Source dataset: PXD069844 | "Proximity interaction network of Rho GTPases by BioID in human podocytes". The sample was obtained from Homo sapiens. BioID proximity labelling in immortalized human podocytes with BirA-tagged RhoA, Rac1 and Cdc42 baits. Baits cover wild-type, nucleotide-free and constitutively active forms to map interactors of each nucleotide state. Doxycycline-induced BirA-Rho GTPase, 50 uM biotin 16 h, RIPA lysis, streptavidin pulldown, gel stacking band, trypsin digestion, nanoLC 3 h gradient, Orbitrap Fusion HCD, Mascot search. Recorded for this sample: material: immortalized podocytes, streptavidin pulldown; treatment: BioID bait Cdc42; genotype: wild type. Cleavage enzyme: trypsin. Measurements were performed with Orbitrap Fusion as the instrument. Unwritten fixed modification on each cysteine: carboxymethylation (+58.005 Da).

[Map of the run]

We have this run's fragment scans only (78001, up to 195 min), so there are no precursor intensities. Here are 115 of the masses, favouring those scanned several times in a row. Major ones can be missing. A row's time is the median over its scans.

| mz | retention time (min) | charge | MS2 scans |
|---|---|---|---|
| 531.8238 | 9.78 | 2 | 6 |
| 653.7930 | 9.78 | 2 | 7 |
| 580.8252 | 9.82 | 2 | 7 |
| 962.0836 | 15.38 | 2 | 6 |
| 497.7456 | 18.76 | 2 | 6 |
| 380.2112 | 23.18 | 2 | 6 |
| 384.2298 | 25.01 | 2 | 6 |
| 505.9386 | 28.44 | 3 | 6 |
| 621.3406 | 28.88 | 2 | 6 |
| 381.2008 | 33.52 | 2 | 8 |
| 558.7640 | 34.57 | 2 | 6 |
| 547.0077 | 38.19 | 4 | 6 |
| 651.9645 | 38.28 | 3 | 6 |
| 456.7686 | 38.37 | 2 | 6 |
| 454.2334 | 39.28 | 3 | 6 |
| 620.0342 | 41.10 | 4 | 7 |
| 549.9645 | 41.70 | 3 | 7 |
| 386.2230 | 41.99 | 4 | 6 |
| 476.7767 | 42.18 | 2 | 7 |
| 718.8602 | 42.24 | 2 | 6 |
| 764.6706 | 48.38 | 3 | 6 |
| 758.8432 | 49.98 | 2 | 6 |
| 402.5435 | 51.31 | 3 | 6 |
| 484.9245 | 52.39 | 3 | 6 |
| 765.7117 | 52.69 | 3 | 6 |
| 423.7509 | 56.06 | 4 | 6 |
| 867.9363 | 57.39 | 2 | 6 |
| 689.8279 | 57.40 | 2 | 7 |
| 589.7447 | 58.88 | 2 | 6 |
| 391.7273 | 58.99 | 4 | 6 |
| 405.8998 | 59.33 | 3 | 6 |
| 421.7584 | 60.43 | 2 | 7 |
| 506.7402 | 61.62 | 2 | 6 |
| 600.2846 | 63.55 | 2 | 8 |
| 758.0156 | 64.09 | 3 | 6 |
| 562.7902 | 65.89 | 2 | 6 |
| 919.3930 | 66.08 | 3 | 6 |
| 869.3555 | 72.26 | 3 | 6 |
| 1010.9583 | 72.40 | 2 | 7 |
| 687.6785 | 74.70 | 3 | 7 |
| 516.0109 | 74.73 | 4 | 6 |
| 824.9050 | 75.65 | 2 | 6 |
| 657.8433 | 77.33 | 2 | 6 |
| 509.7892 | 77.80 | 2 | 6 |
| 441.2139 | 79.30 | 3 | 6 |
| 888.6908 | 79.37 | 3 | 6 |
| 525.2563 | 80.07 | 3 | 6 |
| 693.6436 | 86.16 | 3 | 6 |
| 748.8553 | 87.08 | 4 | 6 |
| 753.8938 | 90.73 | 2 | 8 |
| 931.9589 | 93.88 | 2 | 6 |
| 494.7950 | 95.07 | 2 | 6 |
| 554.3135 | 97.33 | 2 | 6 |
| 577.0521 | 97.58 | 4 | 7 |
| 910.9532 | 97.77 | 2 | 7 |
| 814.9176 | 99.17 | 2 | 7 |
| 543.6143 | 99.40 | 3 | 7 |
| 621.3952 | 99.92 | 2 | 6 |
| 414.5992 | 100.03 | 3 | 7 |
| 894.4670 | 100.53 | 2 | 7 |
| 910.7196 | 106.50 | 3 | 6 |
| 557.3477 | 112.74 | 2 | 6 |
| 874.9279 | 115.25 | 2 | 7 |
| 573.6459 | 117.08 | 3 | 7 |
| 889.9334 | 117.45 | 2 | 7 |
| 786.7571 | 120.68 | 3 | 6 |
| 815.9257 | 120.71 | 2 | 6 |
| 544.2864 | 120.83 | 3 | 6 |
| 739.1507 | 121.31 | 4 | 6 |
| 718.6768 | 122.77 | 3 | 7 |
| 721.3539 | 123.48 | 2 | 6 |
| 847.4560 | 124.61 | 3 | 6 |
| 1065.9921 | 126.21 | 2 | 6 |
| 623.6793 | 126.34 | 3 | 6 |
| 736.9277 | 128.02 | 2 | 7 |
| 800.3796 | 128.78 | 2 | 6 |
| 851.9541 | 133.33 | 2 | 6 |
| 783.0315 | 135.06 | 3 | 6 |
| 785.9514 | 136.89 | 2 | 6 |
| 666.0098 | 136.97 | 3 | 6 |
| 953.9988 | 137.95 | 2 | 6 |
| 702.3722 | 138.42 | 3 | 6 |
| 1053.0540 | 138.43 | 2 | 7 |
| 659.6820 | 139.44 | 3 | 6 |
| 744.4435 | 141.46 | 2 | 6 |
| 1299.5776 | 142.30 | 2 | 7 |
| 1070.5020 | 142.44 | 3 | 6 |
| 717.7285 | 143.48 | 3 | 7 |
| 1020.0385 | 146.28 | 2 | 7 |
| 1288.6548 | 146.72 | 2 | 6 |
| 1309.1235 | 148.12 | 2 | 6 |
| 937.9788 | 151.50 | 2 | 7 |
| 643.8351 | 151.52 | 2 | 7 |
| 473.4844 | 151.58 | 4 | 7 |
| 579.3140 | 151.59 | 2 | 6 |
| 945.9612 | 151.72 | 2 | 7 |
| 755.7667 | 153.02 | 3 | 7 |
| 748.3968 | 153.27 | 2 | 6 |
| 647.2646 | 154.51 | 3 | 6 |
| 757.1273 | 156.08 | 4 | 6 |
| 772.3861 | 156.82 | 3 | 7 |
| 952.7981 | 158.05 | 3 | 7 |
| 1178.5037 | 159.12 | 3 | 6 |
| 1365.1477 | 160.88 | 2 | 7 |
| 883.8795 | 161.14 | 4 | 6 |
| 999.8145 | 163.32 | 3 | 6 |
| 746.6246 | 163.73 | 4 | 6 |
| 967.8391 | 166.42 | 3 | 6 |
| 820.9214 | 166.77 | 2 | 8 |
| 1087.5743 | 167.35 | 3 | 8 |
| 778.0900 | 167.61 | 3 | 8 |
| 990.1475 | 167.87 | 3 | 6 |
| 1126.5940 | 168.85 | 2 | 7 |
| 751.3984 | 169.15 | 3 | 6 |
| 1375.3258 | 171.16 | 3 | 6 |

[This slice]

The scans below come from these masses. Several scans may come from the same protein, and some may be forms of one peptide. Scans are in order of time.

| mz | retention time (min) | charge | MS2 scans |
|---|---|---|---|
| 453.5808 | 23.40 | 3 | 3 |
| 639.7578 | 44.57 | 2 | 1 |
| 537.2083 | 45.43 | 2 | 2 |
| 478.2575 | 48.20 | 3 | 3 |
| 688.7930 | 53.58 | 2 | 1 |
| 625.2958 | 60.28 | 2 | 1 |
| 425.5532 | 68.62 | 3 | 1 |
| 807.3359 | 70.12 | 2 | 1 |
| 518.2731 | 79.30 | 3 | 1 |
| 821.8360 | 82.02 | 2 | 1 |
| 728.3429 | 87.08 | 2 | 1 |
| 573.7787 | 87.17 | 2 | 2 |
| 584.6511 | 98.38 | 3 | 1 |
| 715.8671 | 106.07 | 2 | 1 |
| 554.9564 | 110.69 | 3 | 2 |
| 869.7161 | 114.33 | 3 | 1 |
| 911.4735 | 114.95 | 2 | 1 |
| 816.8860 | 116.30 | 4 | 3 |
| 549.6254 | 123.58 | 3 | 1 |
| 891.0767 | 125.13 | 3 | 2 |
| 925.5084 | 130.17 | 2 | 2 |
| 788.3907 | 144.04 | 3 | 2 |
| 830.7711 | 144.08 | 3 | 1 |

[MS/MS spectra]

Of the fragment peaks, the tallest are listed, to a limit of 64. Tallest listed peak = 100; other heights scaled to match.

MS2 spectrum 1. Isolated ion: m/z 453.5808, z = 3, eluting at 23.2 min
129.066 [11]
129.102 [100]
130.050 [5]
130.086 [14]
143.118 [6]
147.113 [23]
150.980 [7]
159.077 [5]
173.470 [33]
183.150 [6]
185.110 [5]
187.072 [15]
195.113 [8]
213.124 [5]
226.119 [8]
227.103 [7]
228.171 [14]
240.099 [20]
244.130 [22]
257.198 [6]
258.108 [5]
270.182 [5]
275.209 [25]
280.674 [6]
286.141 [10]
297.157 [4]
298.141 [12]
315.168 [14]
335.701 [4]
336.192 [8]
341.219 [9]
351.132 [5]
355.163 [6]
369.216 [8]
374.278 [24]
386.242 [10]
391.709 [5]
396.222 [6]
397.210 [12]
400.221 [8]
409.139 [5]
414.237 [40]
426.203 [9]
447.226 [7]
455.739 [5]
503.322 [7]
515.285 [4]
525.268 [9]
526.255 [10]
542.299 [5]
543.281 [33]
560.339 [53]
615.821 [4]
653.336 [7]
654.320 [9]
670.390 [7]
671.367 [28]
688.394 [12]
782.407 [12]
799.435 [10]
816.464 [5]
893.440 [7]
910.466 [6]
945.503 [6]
Leading candidate: (ac)-SKGQVKEEGINK (confidence 75%); or (ac)-SKGVQKEEGINK (confidence 10%)
Assigned peaks, assuming the first: 129.10 y(1)-H2O | 414.24 y(4)-NH3 | 543.28 y(5)-NH3 | 147.11 y(1) | 244.13 y(2)-NH3 | 315.17 b(3) | 130.09 y(1)-NH3 | 298.14 b(3)-NH3 | 782.41 b(7)-NH3 | 799.44 b(7) | 525.27 b(5)-NH3 | 426.20 b(4)-NH3 | 400.22 b(7)(2+) | 670.39 b(6) | 910.47 b(8)-H2O | 391.71 b(7)-NH3(2+) | 455.74 b(8)-H2O(2+) | 130.05 b(1) | 542.30 b(5) | 335.70 b(6)(2+) | 297.16 b(3)-H2O

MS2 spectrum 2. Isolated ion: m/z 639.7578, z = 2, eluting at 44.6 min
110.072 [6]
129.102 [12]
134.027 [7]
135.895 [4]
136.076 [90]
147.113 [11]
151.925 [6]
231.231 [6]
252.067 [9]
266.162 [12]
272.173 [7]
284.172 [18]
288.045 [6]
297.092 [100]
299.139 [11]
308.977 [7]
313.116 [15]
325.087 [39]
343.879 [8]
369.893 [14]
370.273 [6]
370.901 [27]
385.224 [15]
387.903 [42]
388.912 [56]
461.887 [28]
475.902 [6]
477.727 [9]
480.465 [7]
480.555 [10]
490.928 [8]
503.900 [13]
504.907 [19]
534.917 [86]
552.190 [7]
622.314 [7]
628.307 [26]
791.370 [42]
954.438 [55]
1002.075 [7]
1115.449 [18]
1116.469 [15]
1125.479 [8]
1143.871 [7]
Leading candidate: YCYYNETHK (confidence 99%)
Assigned peaks: 297.09 a(2) | 136.08 imm Y | 954.44 y(7) | 791.37 y(6) | 325.09 b(2) | 628.31 y(5) | 284.17 y(2) | 1115.45 y(8) | 385.22 y(3) | 129.10 y(1)-H2O | 266.16 y(2)-H2O | 147.11 y(1) | 477.73 y(7)(2+) | 110.07 imm H

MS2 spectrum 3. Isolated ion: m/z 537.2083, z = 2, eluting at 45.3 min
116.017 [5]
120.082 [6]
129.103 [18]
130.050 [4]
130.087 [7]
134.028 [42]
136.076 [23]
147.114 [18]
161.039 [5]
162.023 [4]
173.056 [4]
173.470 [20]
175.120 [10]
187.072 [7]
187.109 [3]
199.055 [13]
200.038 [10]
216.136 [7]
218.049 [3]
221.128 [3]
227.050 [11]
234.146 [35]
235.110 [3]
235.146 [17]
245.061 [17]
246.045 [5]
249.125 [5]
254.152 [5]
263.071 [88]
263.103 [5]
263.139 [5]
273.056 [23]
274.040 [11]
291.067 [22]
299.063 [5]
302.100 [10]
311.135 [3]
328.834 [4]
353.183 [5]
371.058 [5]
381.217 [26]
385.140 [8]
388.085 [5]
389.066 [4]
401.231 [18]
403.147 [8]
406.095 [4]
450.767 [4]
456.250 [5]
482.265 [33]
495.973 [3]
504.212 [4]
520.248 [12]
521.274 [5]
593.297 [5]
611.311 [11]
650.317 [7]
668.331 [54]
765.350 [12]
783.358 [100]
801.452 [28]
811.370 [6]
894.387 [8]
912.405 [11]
Leading candidate: CEDGETFSK (confidence 99%)
Assigned peaks: 783.36 y(7) | 263.07 a(2) | 668.33 y(6) | 134.03 a(1) | 234.15 y(2) | 482.27 y(4) | 381.22 y(3) | 273.06 b(2)-H2O | 291.07 b(2) | 129.10 y(1)-H2O | 147.11 y(1) | 765.35 y(7)-H2O | 611.31 y(5) | 912.41 y(8) | 302.10 int(EDG) | 403.15 int(DGET) | 894.39 y(8)-H2O | 130.09 y(1)-NH3 | 187.07 int(GE) | 650.32 y(6)-H2O | 216.14 y(2)-H2O | 120.08 imm F | 593.30 y(5)-H2O | 388.09 b(3)-H2O | 249.13 int(TF) | 173.06 int(DG) | 406.10 b(3) | 221.13 int(TF-CO) | 235.11 int(FS)

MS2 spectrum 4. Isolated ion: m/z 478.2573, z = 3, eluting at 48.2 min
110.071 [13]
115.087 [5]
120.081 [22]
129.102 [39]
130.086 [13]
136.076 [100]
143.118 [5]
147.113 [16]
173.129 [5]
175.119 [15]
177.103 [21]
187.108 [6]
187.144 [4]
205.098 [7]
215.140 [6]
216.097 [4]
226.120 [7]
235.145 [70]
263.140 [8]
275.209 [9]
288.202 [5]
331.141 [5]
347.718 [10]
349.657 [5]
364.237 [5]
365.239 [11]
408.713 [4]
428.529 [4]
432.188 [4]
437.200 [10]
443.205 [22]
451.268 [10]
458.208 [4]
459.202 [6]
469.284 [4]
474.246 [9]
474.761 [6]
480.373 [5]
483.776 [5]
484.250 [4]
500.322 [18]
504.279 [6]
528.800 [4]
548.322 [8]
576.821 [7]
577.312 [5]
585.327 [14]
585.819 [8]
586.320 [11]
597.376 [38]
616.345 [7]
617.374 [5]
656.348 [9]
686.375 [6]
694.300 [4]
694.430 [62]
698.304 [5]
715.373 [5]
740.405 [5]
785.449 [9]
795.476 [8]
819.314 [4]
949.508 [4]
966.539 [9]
Leading candidate: YVGFGNTPPPQKK (confidence 99%)
Assigned peaks: 136.08 imm Y | 235.15 a(2) | 694.43 y(6) | 129.10 y(1)-H2O | 597.38 y(5) | 120.08 imm F | 177.10 int(GF-CO) | 500.32 y(4) | 147.11 y(1) | 130.09 y(1)-NH3 | 586.32 y(11)(2+)+i | 347.72 y(6)(2+) | 451.27 int(PPQK) | 966.54 y(9) | 275.21 y(2) | 585.82 y(11)(2+) | 795.48 y(7) | 263.14 b(2) | 548.32 int(PPPQK) | 205.10 int(GF) | 576.82 y(11)-H2O(2+) | 226.12 int(PQ) | 483.78 y(9)(2+) | 577.31 y(11)-NH3(2+) | 949.51 y(9)-NH3 | 216.10 int(NT)

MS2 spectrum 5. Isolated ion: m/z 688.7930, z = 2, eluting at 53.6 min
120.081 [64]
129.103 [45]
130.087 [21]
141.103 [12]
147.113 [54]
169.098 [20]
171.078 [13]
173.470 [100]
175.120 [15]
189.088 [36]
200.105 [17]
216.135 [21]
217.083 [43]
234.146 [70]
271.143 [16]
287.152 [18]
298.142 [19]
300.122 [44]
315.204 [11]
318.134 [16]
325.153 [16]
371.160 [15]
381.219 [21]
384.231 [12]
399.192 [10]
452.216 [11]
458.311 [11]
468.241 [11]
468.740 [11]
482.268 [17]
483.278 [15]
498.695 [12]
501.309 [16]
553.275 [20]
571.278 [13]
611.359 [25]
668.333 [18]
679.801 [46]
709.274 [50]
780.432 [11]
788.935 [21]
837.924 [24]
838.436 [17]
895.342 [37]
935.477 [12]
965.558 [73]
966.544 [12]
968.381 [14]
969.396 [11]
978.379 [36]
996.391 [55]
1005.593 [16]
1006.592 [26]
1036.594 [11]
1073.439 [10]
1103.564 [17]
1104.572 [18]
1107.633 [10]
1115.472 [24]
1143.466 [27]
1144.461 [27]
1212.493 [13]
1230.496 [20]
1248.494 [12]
Against scan 3, the neutral mass is about 303.17 Da heavier. Shared peaks include scan 3's y(1), y(2), y(3), y(4) and y(6). Moved by the same mass: scan 3's b(3) to 709.27 (b(5) here).
Leading candidate: FRCEDGETFSK (confidence 99%)
Assigned peaks: 234.15 y(2) | 120.08 imm F | 996.39 b(8) | 147.11 y(1) | 709.27 b(5) | 679.80 precursor-H2O(2+) | 129.10 y(1)-H2O | 895.34 b(7) | 978.38 b(8)-H2O | 1144.46 b(9)+i | 1143.47 b(9) | 381.22 y(3) | 216.14 y(2)-H2O | 130.09 y(1)-NH3 | 1230.50 b(10) | 287.15 b(2)-NH3 | 668.33 y(6) | 482.27 y(4) | 1212.49 y(10)-NH3 | 498.70 b(8)(2+) | 1073.44 y(9)
Another precursor seems to contribute: AQAAAPASVPAQAPK (2+, m/z 689.38): 200.11 b(2) | 271.14 b(3) | 611.36 y(6) | 965.56 y(10) | 1036.59 y(11) | 1107.63 y(12)

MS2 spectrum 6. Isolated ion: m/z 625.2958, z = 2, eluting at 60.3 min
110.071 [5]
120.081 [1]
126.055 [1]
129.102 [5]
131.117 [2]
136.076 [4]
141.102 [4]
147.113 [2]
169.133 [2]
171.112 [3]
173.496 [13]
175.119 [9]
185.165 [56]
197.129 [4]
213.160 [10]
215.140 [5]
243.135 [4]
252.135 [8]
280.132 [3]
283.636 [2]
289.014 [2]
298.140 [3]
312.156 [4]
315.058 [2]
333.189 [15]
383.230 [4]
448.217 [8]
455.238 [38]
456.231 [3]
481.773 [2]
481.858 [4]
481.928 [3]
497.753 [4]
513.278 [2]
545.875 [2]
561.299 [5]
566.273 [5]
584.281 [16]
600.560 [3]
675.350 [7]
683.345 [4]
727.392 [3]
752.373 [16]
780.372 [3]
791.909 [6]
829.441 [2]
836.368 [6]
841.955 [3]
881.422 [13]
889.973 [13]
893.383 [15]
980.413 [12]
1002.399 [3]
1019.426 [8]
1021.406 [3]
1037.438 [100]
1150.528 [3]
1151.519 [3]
Leading candidate: VIGSGCNLDSAR (confidence 99%)
Assigned peaks: 1037.44 y(10) | 185.17 a(2) | 893.38 y(8) | 333.19 y(3) | 980.41 y(9) | 213.16 b(2) | 175.12 y(1) | 1019.43 y(10)-H2O | 448.22 y(4) | 675.35 y(6) | 836.37 y(7) | 561.30 y(5) | 171.11 int(IG) | 1150.53 y(11)

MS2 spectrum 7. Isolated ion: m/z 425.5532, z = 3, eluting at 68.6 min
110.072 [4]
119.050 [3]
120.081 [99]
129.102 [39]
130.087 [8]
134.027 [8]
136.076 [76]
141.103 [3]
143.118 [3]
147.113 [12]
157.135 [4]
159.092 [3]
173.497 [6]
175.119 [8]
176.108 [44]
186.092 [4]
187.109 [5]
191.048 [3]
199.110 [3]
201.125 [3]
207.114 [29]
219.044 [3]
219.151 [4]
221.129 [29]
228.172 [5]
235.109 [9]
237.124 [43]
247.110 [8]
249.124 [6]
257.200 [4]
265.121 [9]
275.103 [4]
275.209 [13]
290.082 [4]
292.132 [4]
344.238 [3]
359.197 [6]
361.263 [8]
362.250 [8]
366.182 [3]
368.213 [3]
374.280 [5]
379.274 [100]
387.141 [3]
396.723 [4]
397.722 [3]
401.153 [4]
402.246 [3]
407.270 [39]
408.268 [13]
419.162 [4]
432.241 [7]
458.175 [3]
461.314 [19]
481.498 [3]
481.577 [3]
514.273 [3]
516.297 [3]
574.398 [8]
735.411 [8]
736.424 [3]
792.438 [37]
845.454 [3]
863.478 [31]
Leading candidate: FTYAGCLSVKK (confidence 99%)
Assigned peaks: 120.08 imm F | 136.08 imm Y | 237.12 int(TY-CO) | 129.10 y(1)-H2O | 792.44 y(7) | 863.48 y(8) | 221.13 a(2) | 207.11 int(YA-CO) | 461.31 y(4) | 275.21 y(2) | 147.11 y(1) | 235.11 int(YA) | 265.12 int(TY) | 574.40 y(5) | 130.09 y(1)-NH3 | 735.41 y(6) | 247.11 int(TY-H2O) | 432.24 y(8)(2+) | 359.20 y(6)-H2O(2+) | 249.12 b(2) | 374.28 y(3) | 187.11 int(SV) | 228.17 int(VK) | 396.72 y(7)(2+) | 257.20 y(2)-H2O | 290.08 int(AGC) | 292.13 int(YAG) | 419.16 int(GCLS) | 219.04 int(GC) | 201.13 int(LS) | 368.21 y(6)(2+) | 845.45 y(8)-H2O

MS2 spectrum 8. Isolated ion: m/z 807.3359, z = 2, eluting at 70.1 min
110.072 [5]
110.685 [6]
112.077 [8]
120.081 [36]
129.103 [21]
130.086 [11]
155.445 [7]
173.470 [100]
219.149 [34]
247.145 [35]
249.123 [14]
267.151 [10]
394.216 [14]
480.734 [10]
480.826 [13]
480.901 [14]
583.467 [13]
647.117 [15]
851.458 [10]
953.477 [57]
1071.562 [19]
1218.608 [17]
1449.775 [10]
Leading candidate: KNDDGWYEGVCNR (confidence 60%)
Assigned peaks: no ion series assigned

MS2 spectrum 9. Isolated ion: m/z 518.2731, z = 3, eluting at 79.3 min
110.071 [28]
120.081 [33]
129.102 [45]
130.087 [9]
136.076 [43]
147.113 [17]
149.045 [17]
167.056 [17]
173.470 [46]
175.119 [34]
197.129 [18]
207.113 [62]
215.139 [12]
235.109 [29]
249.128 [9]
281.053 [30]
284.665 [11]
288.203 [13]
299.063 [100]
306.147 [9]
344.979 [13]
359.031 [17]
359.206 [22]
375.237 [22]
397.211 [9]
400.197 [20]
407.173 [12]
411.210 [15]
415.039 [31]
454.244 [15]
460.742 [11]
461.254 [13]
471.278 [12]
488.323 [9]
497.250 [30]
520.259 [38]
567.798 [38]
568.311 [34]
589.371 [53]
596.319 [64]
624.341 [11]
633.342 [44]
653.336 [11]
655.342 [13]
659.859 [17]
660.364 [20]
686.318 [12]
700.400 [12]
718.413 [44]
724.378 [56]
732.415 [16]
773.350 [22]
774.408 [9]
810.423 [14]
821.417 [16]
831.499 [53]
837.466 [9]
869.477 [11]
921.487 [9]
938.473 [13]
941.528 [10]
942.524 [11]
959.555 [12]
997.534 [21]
Leading candidate: SFALHGAHVILACR (confidence 99%)
Assigned peaks: 207.11 a(2) | 633.34 y(5) | 567.80 y(10)(2+) | 520.26 y(4) | 175.12 y(1) | 120.08 imm F | 235.11 b(2) | 110.07 imm H | 997.53 y(9) | 660.36 y(12)(2+)+i | 659.86 y(12)(2+) | 821.42 b(8) | 732.42 y(6) | 411.21 b(8)(2+) | 407.17 y(3) | 869.48 y(7) | 624.34 y(11)(2+) | 460.74 b(9)(2+) | 306.15 b(3)

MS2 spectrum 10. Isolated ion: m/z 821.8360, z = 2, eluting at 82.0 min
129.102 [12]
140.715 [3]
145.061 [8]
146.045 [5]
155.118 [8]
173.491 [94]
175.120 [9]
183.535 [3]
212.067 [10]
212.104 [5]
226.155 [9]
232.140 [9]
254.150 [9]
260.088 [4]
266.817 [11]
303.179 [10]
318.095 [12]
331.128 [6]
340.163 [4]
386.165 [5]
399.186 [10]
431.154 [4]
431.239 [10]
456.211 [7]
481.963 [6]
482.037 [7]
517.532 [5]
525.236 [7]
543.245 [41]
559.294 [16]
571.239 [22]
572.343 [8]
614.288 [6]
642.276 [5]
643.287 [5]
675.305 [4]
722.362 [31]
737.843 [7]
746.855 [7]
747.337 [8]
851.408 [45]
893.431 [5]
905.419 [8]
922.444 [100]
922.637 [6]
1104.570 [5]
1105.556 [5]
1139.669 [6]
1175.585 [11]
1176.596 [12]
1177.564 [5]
Leading candidate: none found

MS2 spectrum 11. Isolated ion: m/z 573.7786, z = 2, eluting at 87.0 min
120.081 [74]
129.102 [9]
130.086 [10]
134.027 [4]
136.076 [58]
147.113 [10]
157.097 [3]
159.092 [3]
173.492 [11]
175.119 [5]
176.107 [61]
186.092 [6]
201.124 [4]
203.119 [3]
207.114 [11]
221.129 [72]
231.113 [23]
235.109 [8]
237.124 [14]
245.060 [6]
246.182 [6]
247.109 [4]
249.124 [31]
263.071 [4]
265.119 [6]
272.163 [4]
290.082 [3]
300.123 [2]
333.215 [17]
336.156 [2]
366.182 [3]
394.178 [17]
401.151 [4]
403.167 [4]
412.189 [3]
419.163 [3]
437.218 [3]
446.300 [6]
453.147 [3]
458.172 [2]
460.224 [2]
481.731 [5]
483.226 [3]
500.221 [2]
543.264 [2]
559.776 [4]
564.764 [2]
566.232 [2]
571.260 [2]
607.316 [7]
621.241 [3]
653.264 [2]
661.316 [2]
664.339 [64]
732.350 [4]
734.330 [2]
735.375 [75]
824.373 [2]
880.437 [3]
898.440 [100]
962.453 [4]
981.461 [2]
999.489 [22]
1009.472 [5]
Against scan 7, the neutral mass is about 128.10 Da lighter. Shared peaks include that scan's b(2) and y(1). Shifted by that mass: scan 7's y(3) to 246.18 (y(2) here), y(4) to 333.22 (y(3) here), y(5) to 446.30 (y(4) here), y(6) to 607.32 (y(5) here), y(7) to 664.34 (y(6) here).
Leading candidate: FTYAGCLSVK (confidence 99%)
Assigned peaks: 898.44 y(8) | 735.38 y(7) | 120.08 imm F | 221.13 a(2) | 664.34 y(6) | 136.08 imm Y | 249.12 b(2) | 231.11 b(2)-H2O | 999.49 y(9) | 394.18 b(3)-H2O | 333.22 y(3) | 237.12 int(TY-CO) | 207.11 int(YA-CO) | 130.09 y(1)-NH3 | 147.11 y(1) | 129.10 y(1)-H2O | 235.11 int(YA) | 607.32 y(5) | 446.30 y(4) | 246.18 y(2) | 265.12 int(TY) | 247.11 int(TY-H2O) | 403.17 int(AGCL) | 201.12 int(LS) | 419.16 int(GCLS) | 290.08 int(AGC) | 453.15 int(YAGC) | 412.19 b(3) | 483.23 b(4) | 880.44 y(8)-H2O | 336.16 int(TYA)

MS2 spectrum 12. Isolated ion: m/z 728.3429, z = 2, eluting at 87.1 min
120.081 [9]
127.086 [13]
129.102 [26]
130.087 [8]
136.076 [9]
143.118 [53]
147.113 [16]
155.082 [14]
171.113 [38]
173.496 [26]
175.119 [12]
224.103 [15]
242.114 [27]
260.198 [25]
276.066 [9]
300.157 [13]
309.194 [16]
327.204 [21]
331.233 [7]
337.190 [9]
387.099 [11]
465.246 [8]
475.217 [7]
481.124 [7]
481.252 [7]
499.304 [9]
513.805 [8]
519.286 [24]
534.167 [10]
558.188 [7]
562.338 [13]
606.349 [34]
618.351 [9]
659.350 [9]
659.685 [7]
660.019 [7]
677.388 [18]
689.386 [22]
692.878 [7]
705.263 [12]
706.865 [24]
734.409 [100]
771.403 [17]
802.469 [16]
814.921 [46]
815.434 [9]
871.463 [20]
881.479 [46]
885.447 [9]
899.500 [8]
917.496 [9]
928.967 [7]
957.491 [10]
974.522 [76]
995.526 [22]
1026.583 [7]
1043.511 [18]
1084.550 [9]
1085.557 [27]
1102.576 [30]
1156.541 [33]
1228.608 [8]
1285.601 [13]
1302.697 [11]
Leading candidate: GLECNFGASSTALK (confidence 99%)
Assigned peaks: 734.41 y(8) | 143.12 a(2) | 881.48 y(9) | 171.11 b(2) | 606.35 y(6) | 1156.54 y(11) | 129.10 y(1)-H2O | 260.20 y(2) | 995.53 y(10) | 677.39 y(7) | 147.11 y(1) | 1285.60 y(12) | 300.16 b(3) | 705.26 b(6)-NH3 | 120.08 imm F | 130.09 y(1)-NH3 | 558.19 b(5)-NH3 | 331.23 y(3)
Another precursor seems to contribute: GPSLQGDLAVSGDIK (2+, m/z 728.89): 155.08 b(2) | 242.11 b(3) | 618.35 y(6) | 689.39 y(7) | 802.47 y(8) | 917.50 y(9) | 974.52 y(10) | 1102.58 y(11) | 1302.70 y(13)

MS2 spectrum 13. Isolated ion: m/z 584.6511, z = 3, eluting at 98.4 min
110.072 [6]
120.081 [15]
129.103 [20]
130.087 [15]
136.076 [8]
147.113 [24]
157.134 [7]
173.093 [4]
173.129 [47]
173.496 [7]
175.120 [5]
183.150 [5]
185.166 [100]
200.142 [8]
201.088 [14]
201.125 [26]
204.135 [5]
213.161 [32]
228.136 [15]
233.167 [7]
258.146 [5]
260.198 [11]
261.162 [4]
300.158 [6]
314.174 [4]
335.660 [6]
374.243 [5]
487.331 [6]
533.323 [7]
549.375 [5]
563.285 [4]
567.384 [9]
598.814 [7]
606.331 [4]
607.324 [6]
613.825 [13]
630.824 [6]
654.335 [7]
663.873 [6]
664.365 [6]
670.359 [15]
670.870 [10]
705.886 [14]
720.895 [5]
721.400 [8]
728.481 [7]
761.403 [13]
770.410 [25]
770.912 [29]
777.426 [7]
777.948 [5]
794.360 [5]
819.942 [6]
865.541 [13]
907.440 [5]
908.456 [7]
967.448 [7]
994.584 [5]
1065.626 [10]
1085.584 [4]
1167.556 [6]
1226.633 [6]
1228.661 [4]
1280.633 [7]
Leading candidate: LVEALCAEHQINLIK (confidence 99%)
Assigned peaks: 185.17 a(2) | 213.16 b(2) | 770.91 y(13)(2+)+i | 770.41 y(13)(2+) | 147.11 y(1) | 129.10 y(1)-H2O | 670.36 y(11)(2+) | 228.14 int(IN) | 130.09 y(1)-NH3 | 201.09 int(EA) | 705.89 y(12)(2+) | 613.83 y(10)(2+) | 865.54 y(7) | 761.40 y(13)-H2O(2+) | 260.20 y(2) | 1065.63 y(9) | 200.14 int(IN-CO) | 728.48 y(6) | 533.32 y(9)(2+) | 110.07 imm H | 487.33 y(4) | 819.94 y(14)(2+) | 1226.63 y(10) | 300.16 int(VEA) | 994.58 y(8) | 314.17 int(EAL) | 173.09 int(EA-CO)

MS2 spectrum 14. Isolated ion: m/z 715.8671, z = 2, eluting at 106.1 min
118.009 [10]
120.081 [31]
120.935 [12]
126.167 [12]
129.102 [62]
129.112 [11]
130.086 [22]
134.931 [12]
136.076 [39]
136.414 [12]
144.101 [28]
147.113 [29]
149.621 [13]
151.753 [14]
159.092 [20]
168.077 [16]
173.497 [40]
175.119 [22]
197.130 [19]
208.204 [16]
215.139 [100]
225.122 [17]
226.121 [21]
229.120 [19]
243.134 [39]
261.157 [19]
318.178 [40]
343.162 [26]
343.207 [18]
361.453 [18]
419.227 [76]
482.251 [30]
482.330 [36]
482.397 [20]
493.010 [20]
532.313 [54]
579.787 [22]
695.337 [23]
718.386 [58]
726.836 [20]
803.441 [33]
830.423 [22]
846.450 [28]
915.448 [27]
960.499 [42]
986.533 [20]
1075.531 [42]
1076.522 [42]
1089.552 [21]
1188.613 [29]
Leading candidate: ELLDNQWLTGNK (confidence 99%)
Assigned peaks: 215.14 a(2) | 419.23 y(4) | 129.10 y(1)-H2O | 718.39 y(6) | 532.31 y(5) | 1075.53 y(9) | 960.50 y(8) | 318.18 y(3) | 243.13 b(2) | 147.11 y(1) | 1188.61 y(10) | 846.45 y(7) | 343.16 int(LDN) | 695.34 b(6)-H2O | 130.09 y(1)-NH3 | 159.09 imm W | 261.16 y(2) | 229.12 int(LD) | 225.12 b(2)-H2O

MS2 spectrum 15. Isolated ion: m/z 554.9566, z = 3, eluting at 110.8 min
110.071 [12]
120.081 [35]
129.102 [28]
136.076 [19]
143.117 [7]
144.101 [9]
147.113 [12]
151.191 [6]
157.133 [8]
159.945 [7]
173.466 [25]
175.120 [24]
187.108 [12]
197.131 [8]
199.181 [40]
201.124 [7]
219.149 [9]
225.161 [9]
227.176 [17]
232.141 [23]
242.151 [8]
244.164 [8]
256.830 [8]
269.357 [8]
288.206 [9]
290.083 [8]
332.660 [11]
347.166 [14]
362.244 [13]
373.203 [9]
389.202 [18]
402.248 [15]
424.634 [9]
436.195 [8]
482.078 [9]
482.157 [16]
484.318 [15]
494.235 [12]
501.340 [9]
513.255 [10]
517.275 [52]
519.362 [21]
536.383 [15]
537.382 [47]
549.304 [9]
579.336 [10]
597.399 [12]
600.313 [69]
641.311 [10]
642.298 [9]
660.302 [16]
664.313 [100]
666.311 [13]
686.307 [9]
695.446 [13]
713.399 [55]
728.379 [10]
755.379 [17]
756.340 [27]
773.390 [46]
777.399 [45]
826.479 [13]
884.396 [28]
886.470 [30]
Leading candidate: CQKLELLLM(ox)DNLR (confidence 99%)
Assigned peaks: 664.31 y(5) | 600.31 y(5)-CH4SO | 713.40 y(6)-CH4SO | 517.28 y(4) | 773.39 b(6) | 777.40 y(6) | 886.47 b(7) | 175.12 y(1) | 389.20 y(6)(2+) | 755.38 b(6)-H2O | 660.30 b(5) | 402.25 y(3) | 484.32 int(KLEL) | 826.48 y(7)-CH4SO | 332.66 y(5)(2+) | 513.26 b(4)-H2O | 288.21 y(2) | 642.30 b(5)-H2O | 290.08 b(2)

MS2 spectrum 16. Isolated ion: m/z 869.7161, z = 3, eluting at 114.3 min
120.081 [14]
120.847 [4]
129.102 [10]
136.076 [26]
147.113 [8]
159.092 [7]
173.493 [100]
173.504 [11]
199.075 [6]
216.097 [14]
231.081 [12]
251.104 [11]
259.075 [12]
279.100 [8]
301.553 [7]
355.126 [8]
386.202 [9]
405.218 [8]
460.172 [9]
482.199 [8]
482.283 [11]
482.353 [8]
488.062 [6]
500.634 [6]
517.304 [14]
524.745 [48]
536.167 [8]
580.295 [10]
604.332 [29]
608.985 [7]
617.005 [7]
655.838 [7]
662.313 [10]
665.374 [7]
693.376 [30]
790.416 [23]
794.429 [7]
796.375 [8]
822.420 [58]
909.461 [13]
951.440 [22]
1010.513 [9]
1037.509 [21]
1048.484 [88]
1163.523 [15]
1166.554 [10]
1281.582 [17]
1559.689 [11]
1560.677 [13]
Leading candidate: FREFLESQEDYDPCWSLQEK (confidence 99%)
Assigned peaks: 1048.48 y(8) | 822.42 b(6) | 524.75 y(8)(2+) | 693.38 b(5) | 604.33 y(5) | 136.08 imm Y | 790.42 y(6) | 951.44 y(7) | 1037.51 b(8) | 1281.58 b(10) | 1163.52 y(9) | 120.08 imm F | 517.30 y(4) | 909.46 b(7) | 231.08 int(PC-CO) | 259.08 int(PC) | 1559.69 b(12) | 251.10 int(DY-CO) | 580.30 b(4) | 1166.55 b(9) | 129.10 y(1)-H2O | 460.17 int(SQED) | 386.20 y(3)-H2O | 147.11 y(1) | 279.10 int(DY) | 794.43 a(6) | 159.09 imm W

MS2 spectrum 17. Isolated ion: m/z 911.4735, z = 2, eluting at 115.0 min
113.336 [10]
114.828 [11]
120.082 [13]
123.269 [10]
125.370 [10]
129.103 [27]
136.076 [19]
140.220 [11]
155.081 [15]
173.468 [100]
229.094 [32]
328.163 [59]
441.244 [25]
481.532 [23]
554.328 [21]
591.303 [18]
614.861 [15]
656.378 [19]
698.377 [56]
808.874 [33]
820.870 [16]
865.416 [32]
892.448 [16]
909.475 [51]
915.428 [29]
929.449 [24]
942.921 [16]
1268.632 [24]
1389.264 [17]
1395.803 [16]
Leading candidate: NNVLIVCVPNPPIDEK (confidence 90%)
Assigned peaks: 328.16 b(3) | 698.38 y(6) | 909.48 y(8) | 229.09 b(2) | 129.10 y(1)-H2O | 441.24 b(4) | 1268.63 y(11) | 554.33 b(5) | 892.45 y(8)-NH3

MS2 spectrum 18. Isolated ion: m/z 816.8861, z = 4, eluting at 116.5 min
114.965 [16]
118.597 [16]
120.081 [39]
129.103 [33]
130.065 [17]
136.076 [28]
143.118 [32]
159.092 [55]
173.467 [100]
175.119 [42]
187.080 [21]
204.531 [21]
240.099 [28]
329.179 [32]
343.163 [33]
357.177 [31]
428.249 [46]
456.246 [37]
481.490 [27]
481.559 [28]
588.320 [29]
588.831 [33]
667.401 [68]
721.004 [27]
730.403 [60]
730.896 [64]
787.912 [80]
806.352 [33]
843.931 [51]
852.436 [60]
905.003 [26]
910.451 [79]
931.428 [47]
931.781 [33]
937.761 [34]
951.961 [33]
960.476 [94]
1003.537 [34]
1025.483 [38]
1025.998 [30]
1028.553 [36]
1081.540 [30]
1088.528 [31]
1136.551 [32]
Leading candidate: VAGDLPYGWEQETDEN(deam)GQVFFVDHINKR (confidence 90%)
Assigned peaks: 960.48 y(16)(2+) | 787.91 y(13)(2+) | 667.40 y(5) | 730.40 y(12)(2+) | 852.44 y(14)(2+) | 159.09 imm W | 843.93 y(14)-NH3(2+) | 428.25 a(5) | 175.12 y(1) | 120.08 imm F | 456.25 b(5) | 1028.55 y(8) | 343.16 b(4) | 951.96 y(16)-NH3(2+) | 143.12 a(2) | 357.18 int(AGDL) | 588.32 y(9)(2+) | 136.08 imm Y

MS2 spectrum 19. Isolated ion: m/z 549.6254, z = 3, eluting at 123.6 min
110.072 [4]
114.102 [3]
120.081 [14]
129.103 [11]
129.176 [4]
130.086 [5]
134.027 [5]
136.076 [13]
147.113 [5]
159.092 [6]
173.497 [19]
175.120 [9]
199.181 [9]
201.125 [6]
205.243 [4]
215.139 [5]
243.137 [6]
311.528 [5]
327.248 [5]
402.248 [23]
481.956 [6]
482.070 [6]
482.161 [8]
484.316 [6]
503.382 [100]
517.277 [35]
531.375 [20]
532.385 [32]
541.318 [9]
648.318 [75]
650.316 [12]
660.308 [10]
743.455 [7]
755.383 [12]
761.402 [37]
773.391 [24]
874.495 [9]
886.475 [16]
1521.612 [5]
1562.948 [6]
Relative to scan 15, this peptide measures about 15.99 Da lighter. The peaks in common include that scan's b(5), b(6), b(7), y(1), y(3) and y(4). Moved by the same mass: that scan's y(5) to 648.32, y(6) to 761.40.
Leading candidate: CQKLELLLMDNLR (confidence 99%)
Assigned peaks: 648.32 y(5) | 761.40 y(6) | 517.28 y(4) | 773.39 b(6) | 402.25 y(3) | 886.48 b(7) | 755.38 b(6)-H2O | 660.31 b(5) | 874.50 y(7) | 175.12 y(1) | 243.14 int(LE) | 484.32 int(KLEL) | 215.14 int(LE-CO) | 134.03 a(1)

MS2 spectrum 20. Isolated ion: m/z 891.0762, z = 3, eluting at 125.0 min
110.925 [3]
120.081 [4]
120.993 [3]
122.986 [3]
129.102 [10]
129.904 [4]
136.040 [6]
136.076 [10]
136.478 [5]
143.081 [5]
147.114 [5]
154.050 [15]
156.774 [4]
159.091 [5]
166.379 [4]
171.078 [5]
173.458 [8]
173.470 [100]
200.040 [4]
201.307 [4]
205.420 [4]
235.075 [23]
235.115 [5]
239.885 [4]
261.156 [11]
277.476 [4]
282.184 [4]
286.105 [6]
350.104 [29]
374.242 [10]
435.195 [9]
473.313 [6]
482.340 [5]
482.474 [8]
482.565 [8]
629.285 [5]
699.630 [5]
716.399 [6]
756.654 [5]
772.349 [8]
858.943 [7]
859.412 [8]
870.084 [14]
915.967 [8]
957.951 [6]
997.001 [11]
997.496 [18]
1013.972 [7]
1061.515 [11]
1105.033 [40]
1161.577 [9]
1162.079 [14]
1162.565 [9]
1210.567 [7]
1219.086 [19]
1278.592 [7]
Leading candidate: SM(ox)DLSEYIIRGDDEEWNEVLNK (confidence 90%)
Assigned peaks: 1105.03 y(18)(2+) | 350.10 b(3) | 235.08 b(2) | 1219.09 y(20)(2+) | 997.50 y(16)(2+)+i | 1162.08 y(19)(2+)+i | 997.00 y(16)(2+) | 261.16 y(2) | 1061.52 y(17)(2+) | 129.10 y(1)-H2O | 374.24 y(3) | 136.08 imm Y | 1161.58 y(19)(2+) | 1210.57 y(20)-NH3(2+) | 716.40 y(6) | 473.31 y(4) | 286.11 b(3)-CH4SO | 147.11 y(1) | 171.08 b(2)-CH4SO | 159.09 imm W

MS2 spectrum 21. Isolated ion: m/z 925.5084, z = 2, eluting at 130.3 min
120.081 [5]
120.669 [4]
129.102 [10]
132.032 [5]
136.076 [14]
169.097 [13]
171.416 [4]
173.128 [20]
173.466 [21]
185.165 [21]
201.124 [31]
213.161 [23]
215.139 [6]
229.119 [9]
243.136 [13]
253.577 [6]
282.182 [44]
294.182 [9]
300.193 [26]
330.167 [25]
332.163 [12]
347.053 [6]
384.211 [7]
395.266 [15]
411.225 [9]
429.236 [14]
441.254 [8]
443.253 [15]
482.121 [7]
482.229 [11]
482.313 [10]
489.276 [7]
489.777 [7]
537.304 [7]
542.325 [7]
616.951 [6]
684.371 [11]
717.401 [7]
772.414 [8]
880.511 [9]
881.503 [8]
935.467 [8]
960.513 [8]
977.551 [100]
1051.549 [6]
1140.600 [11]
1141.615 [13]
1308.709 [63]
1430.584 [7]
Leading candidate: IVSLEPAYPPVFYLNK (confidence 90%)
Assigned peaks: 977.55 y(8) | 1308.71 y(11) | 282.18 b(3)-H2O | 201.12 int(SL) | 300.19 b(3) | 330.17 int(SLE) | 213.16 b(2) | 185.17 a(2) | 173.13 int(SL-CO) | 395.27 b(4)-H2O | 429.24 int(VSLE) | 136.08 imm Y | 169.10 int(PA) | 243.14 int(LE) | 332.16 int(PAY) | 684.37 y(5) | 1140.60 y(9) | 129.10 y(1)-H2O | 294.18 int(PPV) | 411.23 int(LEPA) | 441.25 int(PPVF) | 960.51 y(8)-NH3 | 489.78 y(8)(2+)+i | 537.30 y(4) | 489.28 y(8)(2+) | 542.33 b(5) | 717.40 int(PPVFYL) | 215.14 int(LE-CO) | 120.08 imm F

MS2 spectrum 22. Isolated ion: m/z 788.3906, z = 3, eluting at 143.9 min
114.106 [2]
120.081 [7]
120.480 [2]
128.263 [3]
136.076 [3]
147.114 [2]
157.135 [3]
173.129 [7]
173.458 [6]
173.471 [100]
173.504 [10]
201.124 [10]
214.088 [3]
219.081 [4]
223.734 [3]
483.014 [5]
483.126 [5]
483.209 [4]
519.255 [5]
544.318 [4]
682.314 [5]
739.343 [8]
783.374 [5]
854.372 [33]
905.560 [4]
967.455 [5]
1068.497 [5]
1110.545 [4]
Leading candidate: SLLGPYLVFM(ox)ASTIN(deam)GYEGTGR (confidence 90%)
Assigned peaks: 854.37 y(8) | 201.12 b(2) | 739.34 y(7) | 120.08 imm F | 173.13 a(2) | 682.31 y(6) | 967.46 y(9) | 519.26 y(5) | 1068.50 y(10) | 136.08 imm Y

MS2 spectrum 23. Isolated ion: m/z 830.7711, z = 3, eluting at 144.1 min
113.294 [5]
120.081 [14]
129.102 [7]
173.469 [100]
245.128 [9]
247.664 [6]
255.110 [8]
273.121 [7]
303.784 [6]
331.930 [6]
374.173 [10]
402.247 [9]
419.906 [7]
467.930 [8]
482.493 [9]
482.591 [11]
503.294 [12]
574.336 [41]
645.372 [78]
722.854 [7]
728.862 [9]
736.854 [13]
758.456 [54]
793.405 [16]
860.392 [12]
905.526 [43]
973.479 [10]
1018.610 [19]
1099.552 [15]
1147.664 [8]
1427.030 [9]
Leading candidate: NGTLNIKQDDPFELFIAATNIR (confidence 90%)
Assigned peaks: 645.37 y(6) | 758.46 y(7) | 905.53 y(8) | 574.34 y(5) | 1018.61 y(9) | 793.41 b(14)(2+) | 1099.55 b(10) | 120.08 imm F | 736.85 b(13)(2+) | 503.29 y(4) | 374.17 int(PFE) | 402.25 y(3) | 245.13 a(3) | 1147.66 y(10) | 255.11 b(3)-H2O | 273.12 b(3)

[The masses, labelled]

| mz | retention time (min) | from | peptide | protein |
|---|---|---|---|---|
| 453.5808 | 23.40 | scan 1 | (ac)-SKGQVKEEGINK (uncertain) | PARP1, if the peptide is right |
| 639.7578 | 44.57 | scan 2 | YCYYNETHK | NAT10 |
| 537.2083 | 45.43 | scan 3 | CEDGETFSK | CCN1 |
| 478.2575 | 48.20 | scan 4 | YVGFGNTPPPQKK | ARFGAP1 |
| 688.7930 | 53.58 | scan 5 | FRCEDGETFSK | CCN1 |
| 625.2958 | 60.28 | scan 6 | VIGSGCNLDSAR | LDHA (or a close relative) |
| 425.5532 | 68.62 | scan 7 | FTYAGCLSVKK | CCN1 |
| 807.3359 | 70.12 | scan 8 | KNDDGWYEGVCNR (uncertain) | ABI1, if the peptide is right |
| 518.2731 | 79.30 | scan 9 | SFALHGAHVILACR | WWOX |
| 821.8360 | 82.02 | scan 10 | unlabelled | - |
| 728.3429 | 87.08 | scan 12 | GLECNFGASSTALK | CCN1 |
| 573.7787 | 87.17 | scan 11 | FTYAGCLSVK | CCN1 |
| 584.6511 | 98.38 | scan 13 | LVEALCAEHQINLIK | RPS12 |
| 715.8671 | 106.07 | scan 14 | ELLDNQWLTGNK | STK33 |
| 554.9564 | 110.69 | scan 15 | CQKLELLLM(ox)DNLR | ITGA3 |
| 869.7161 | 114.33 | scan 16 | FREFLESQEDYDPCWSLQEK | ARFGAP1 |
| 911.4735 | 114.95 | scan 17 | NNVLIVCVPNPPIDEK | NUP50 |
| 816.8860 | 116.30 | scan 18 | VAGDLPYGWEQETDEN(deam)GQVFFVDHINKR | WWOX |
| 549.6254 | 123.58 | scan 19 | CQKLELLLMDNLR | ITGA3 |
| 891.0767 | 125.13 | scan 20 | SM(ox)DLSEYIIRGDDEEWNEVLNK | NAT10 |
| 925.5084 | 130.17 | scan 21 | IVSLEPAYPPVFYLNK | DSG2 |
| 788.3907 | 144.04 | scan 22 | SLLGPYLVFM(ox)ASTIN(deam)GYEGTGR | NAT10 |
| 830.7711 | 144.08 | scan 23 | NGTLNIKQDDPFELFIAATNIR | NAT10 |

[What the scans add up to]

- Scans 2, 20, 22 and 23: 4 peptides of RNA cytidine acetyltransferase (NAT10, Q9H0A0). These scans cover residues 82-112, 400-421 and 957-978 of its 1025 residues.
- Scans 3, 5, 7, 11 and 12: 5 peptides of CCN family member 1 (CCN1, O00622). These scans cover residues 75-88, 298-308 and 335-345 of its 381 residues.
- Scans 4 and 16: 2 peptides of ADP-ribosylation factor GTPase-activating protein 1 (ARFGAP1, Q8N6T3). These scans cover residues 83-102 and 183-195 of its 406 residues.
- Scans 9 and 18: 2 peptides of WW domain-containing oxidoreductase (WWOX, Q9NZC7). These scans cover residues 55-82 and 143-156 of its 414 residues.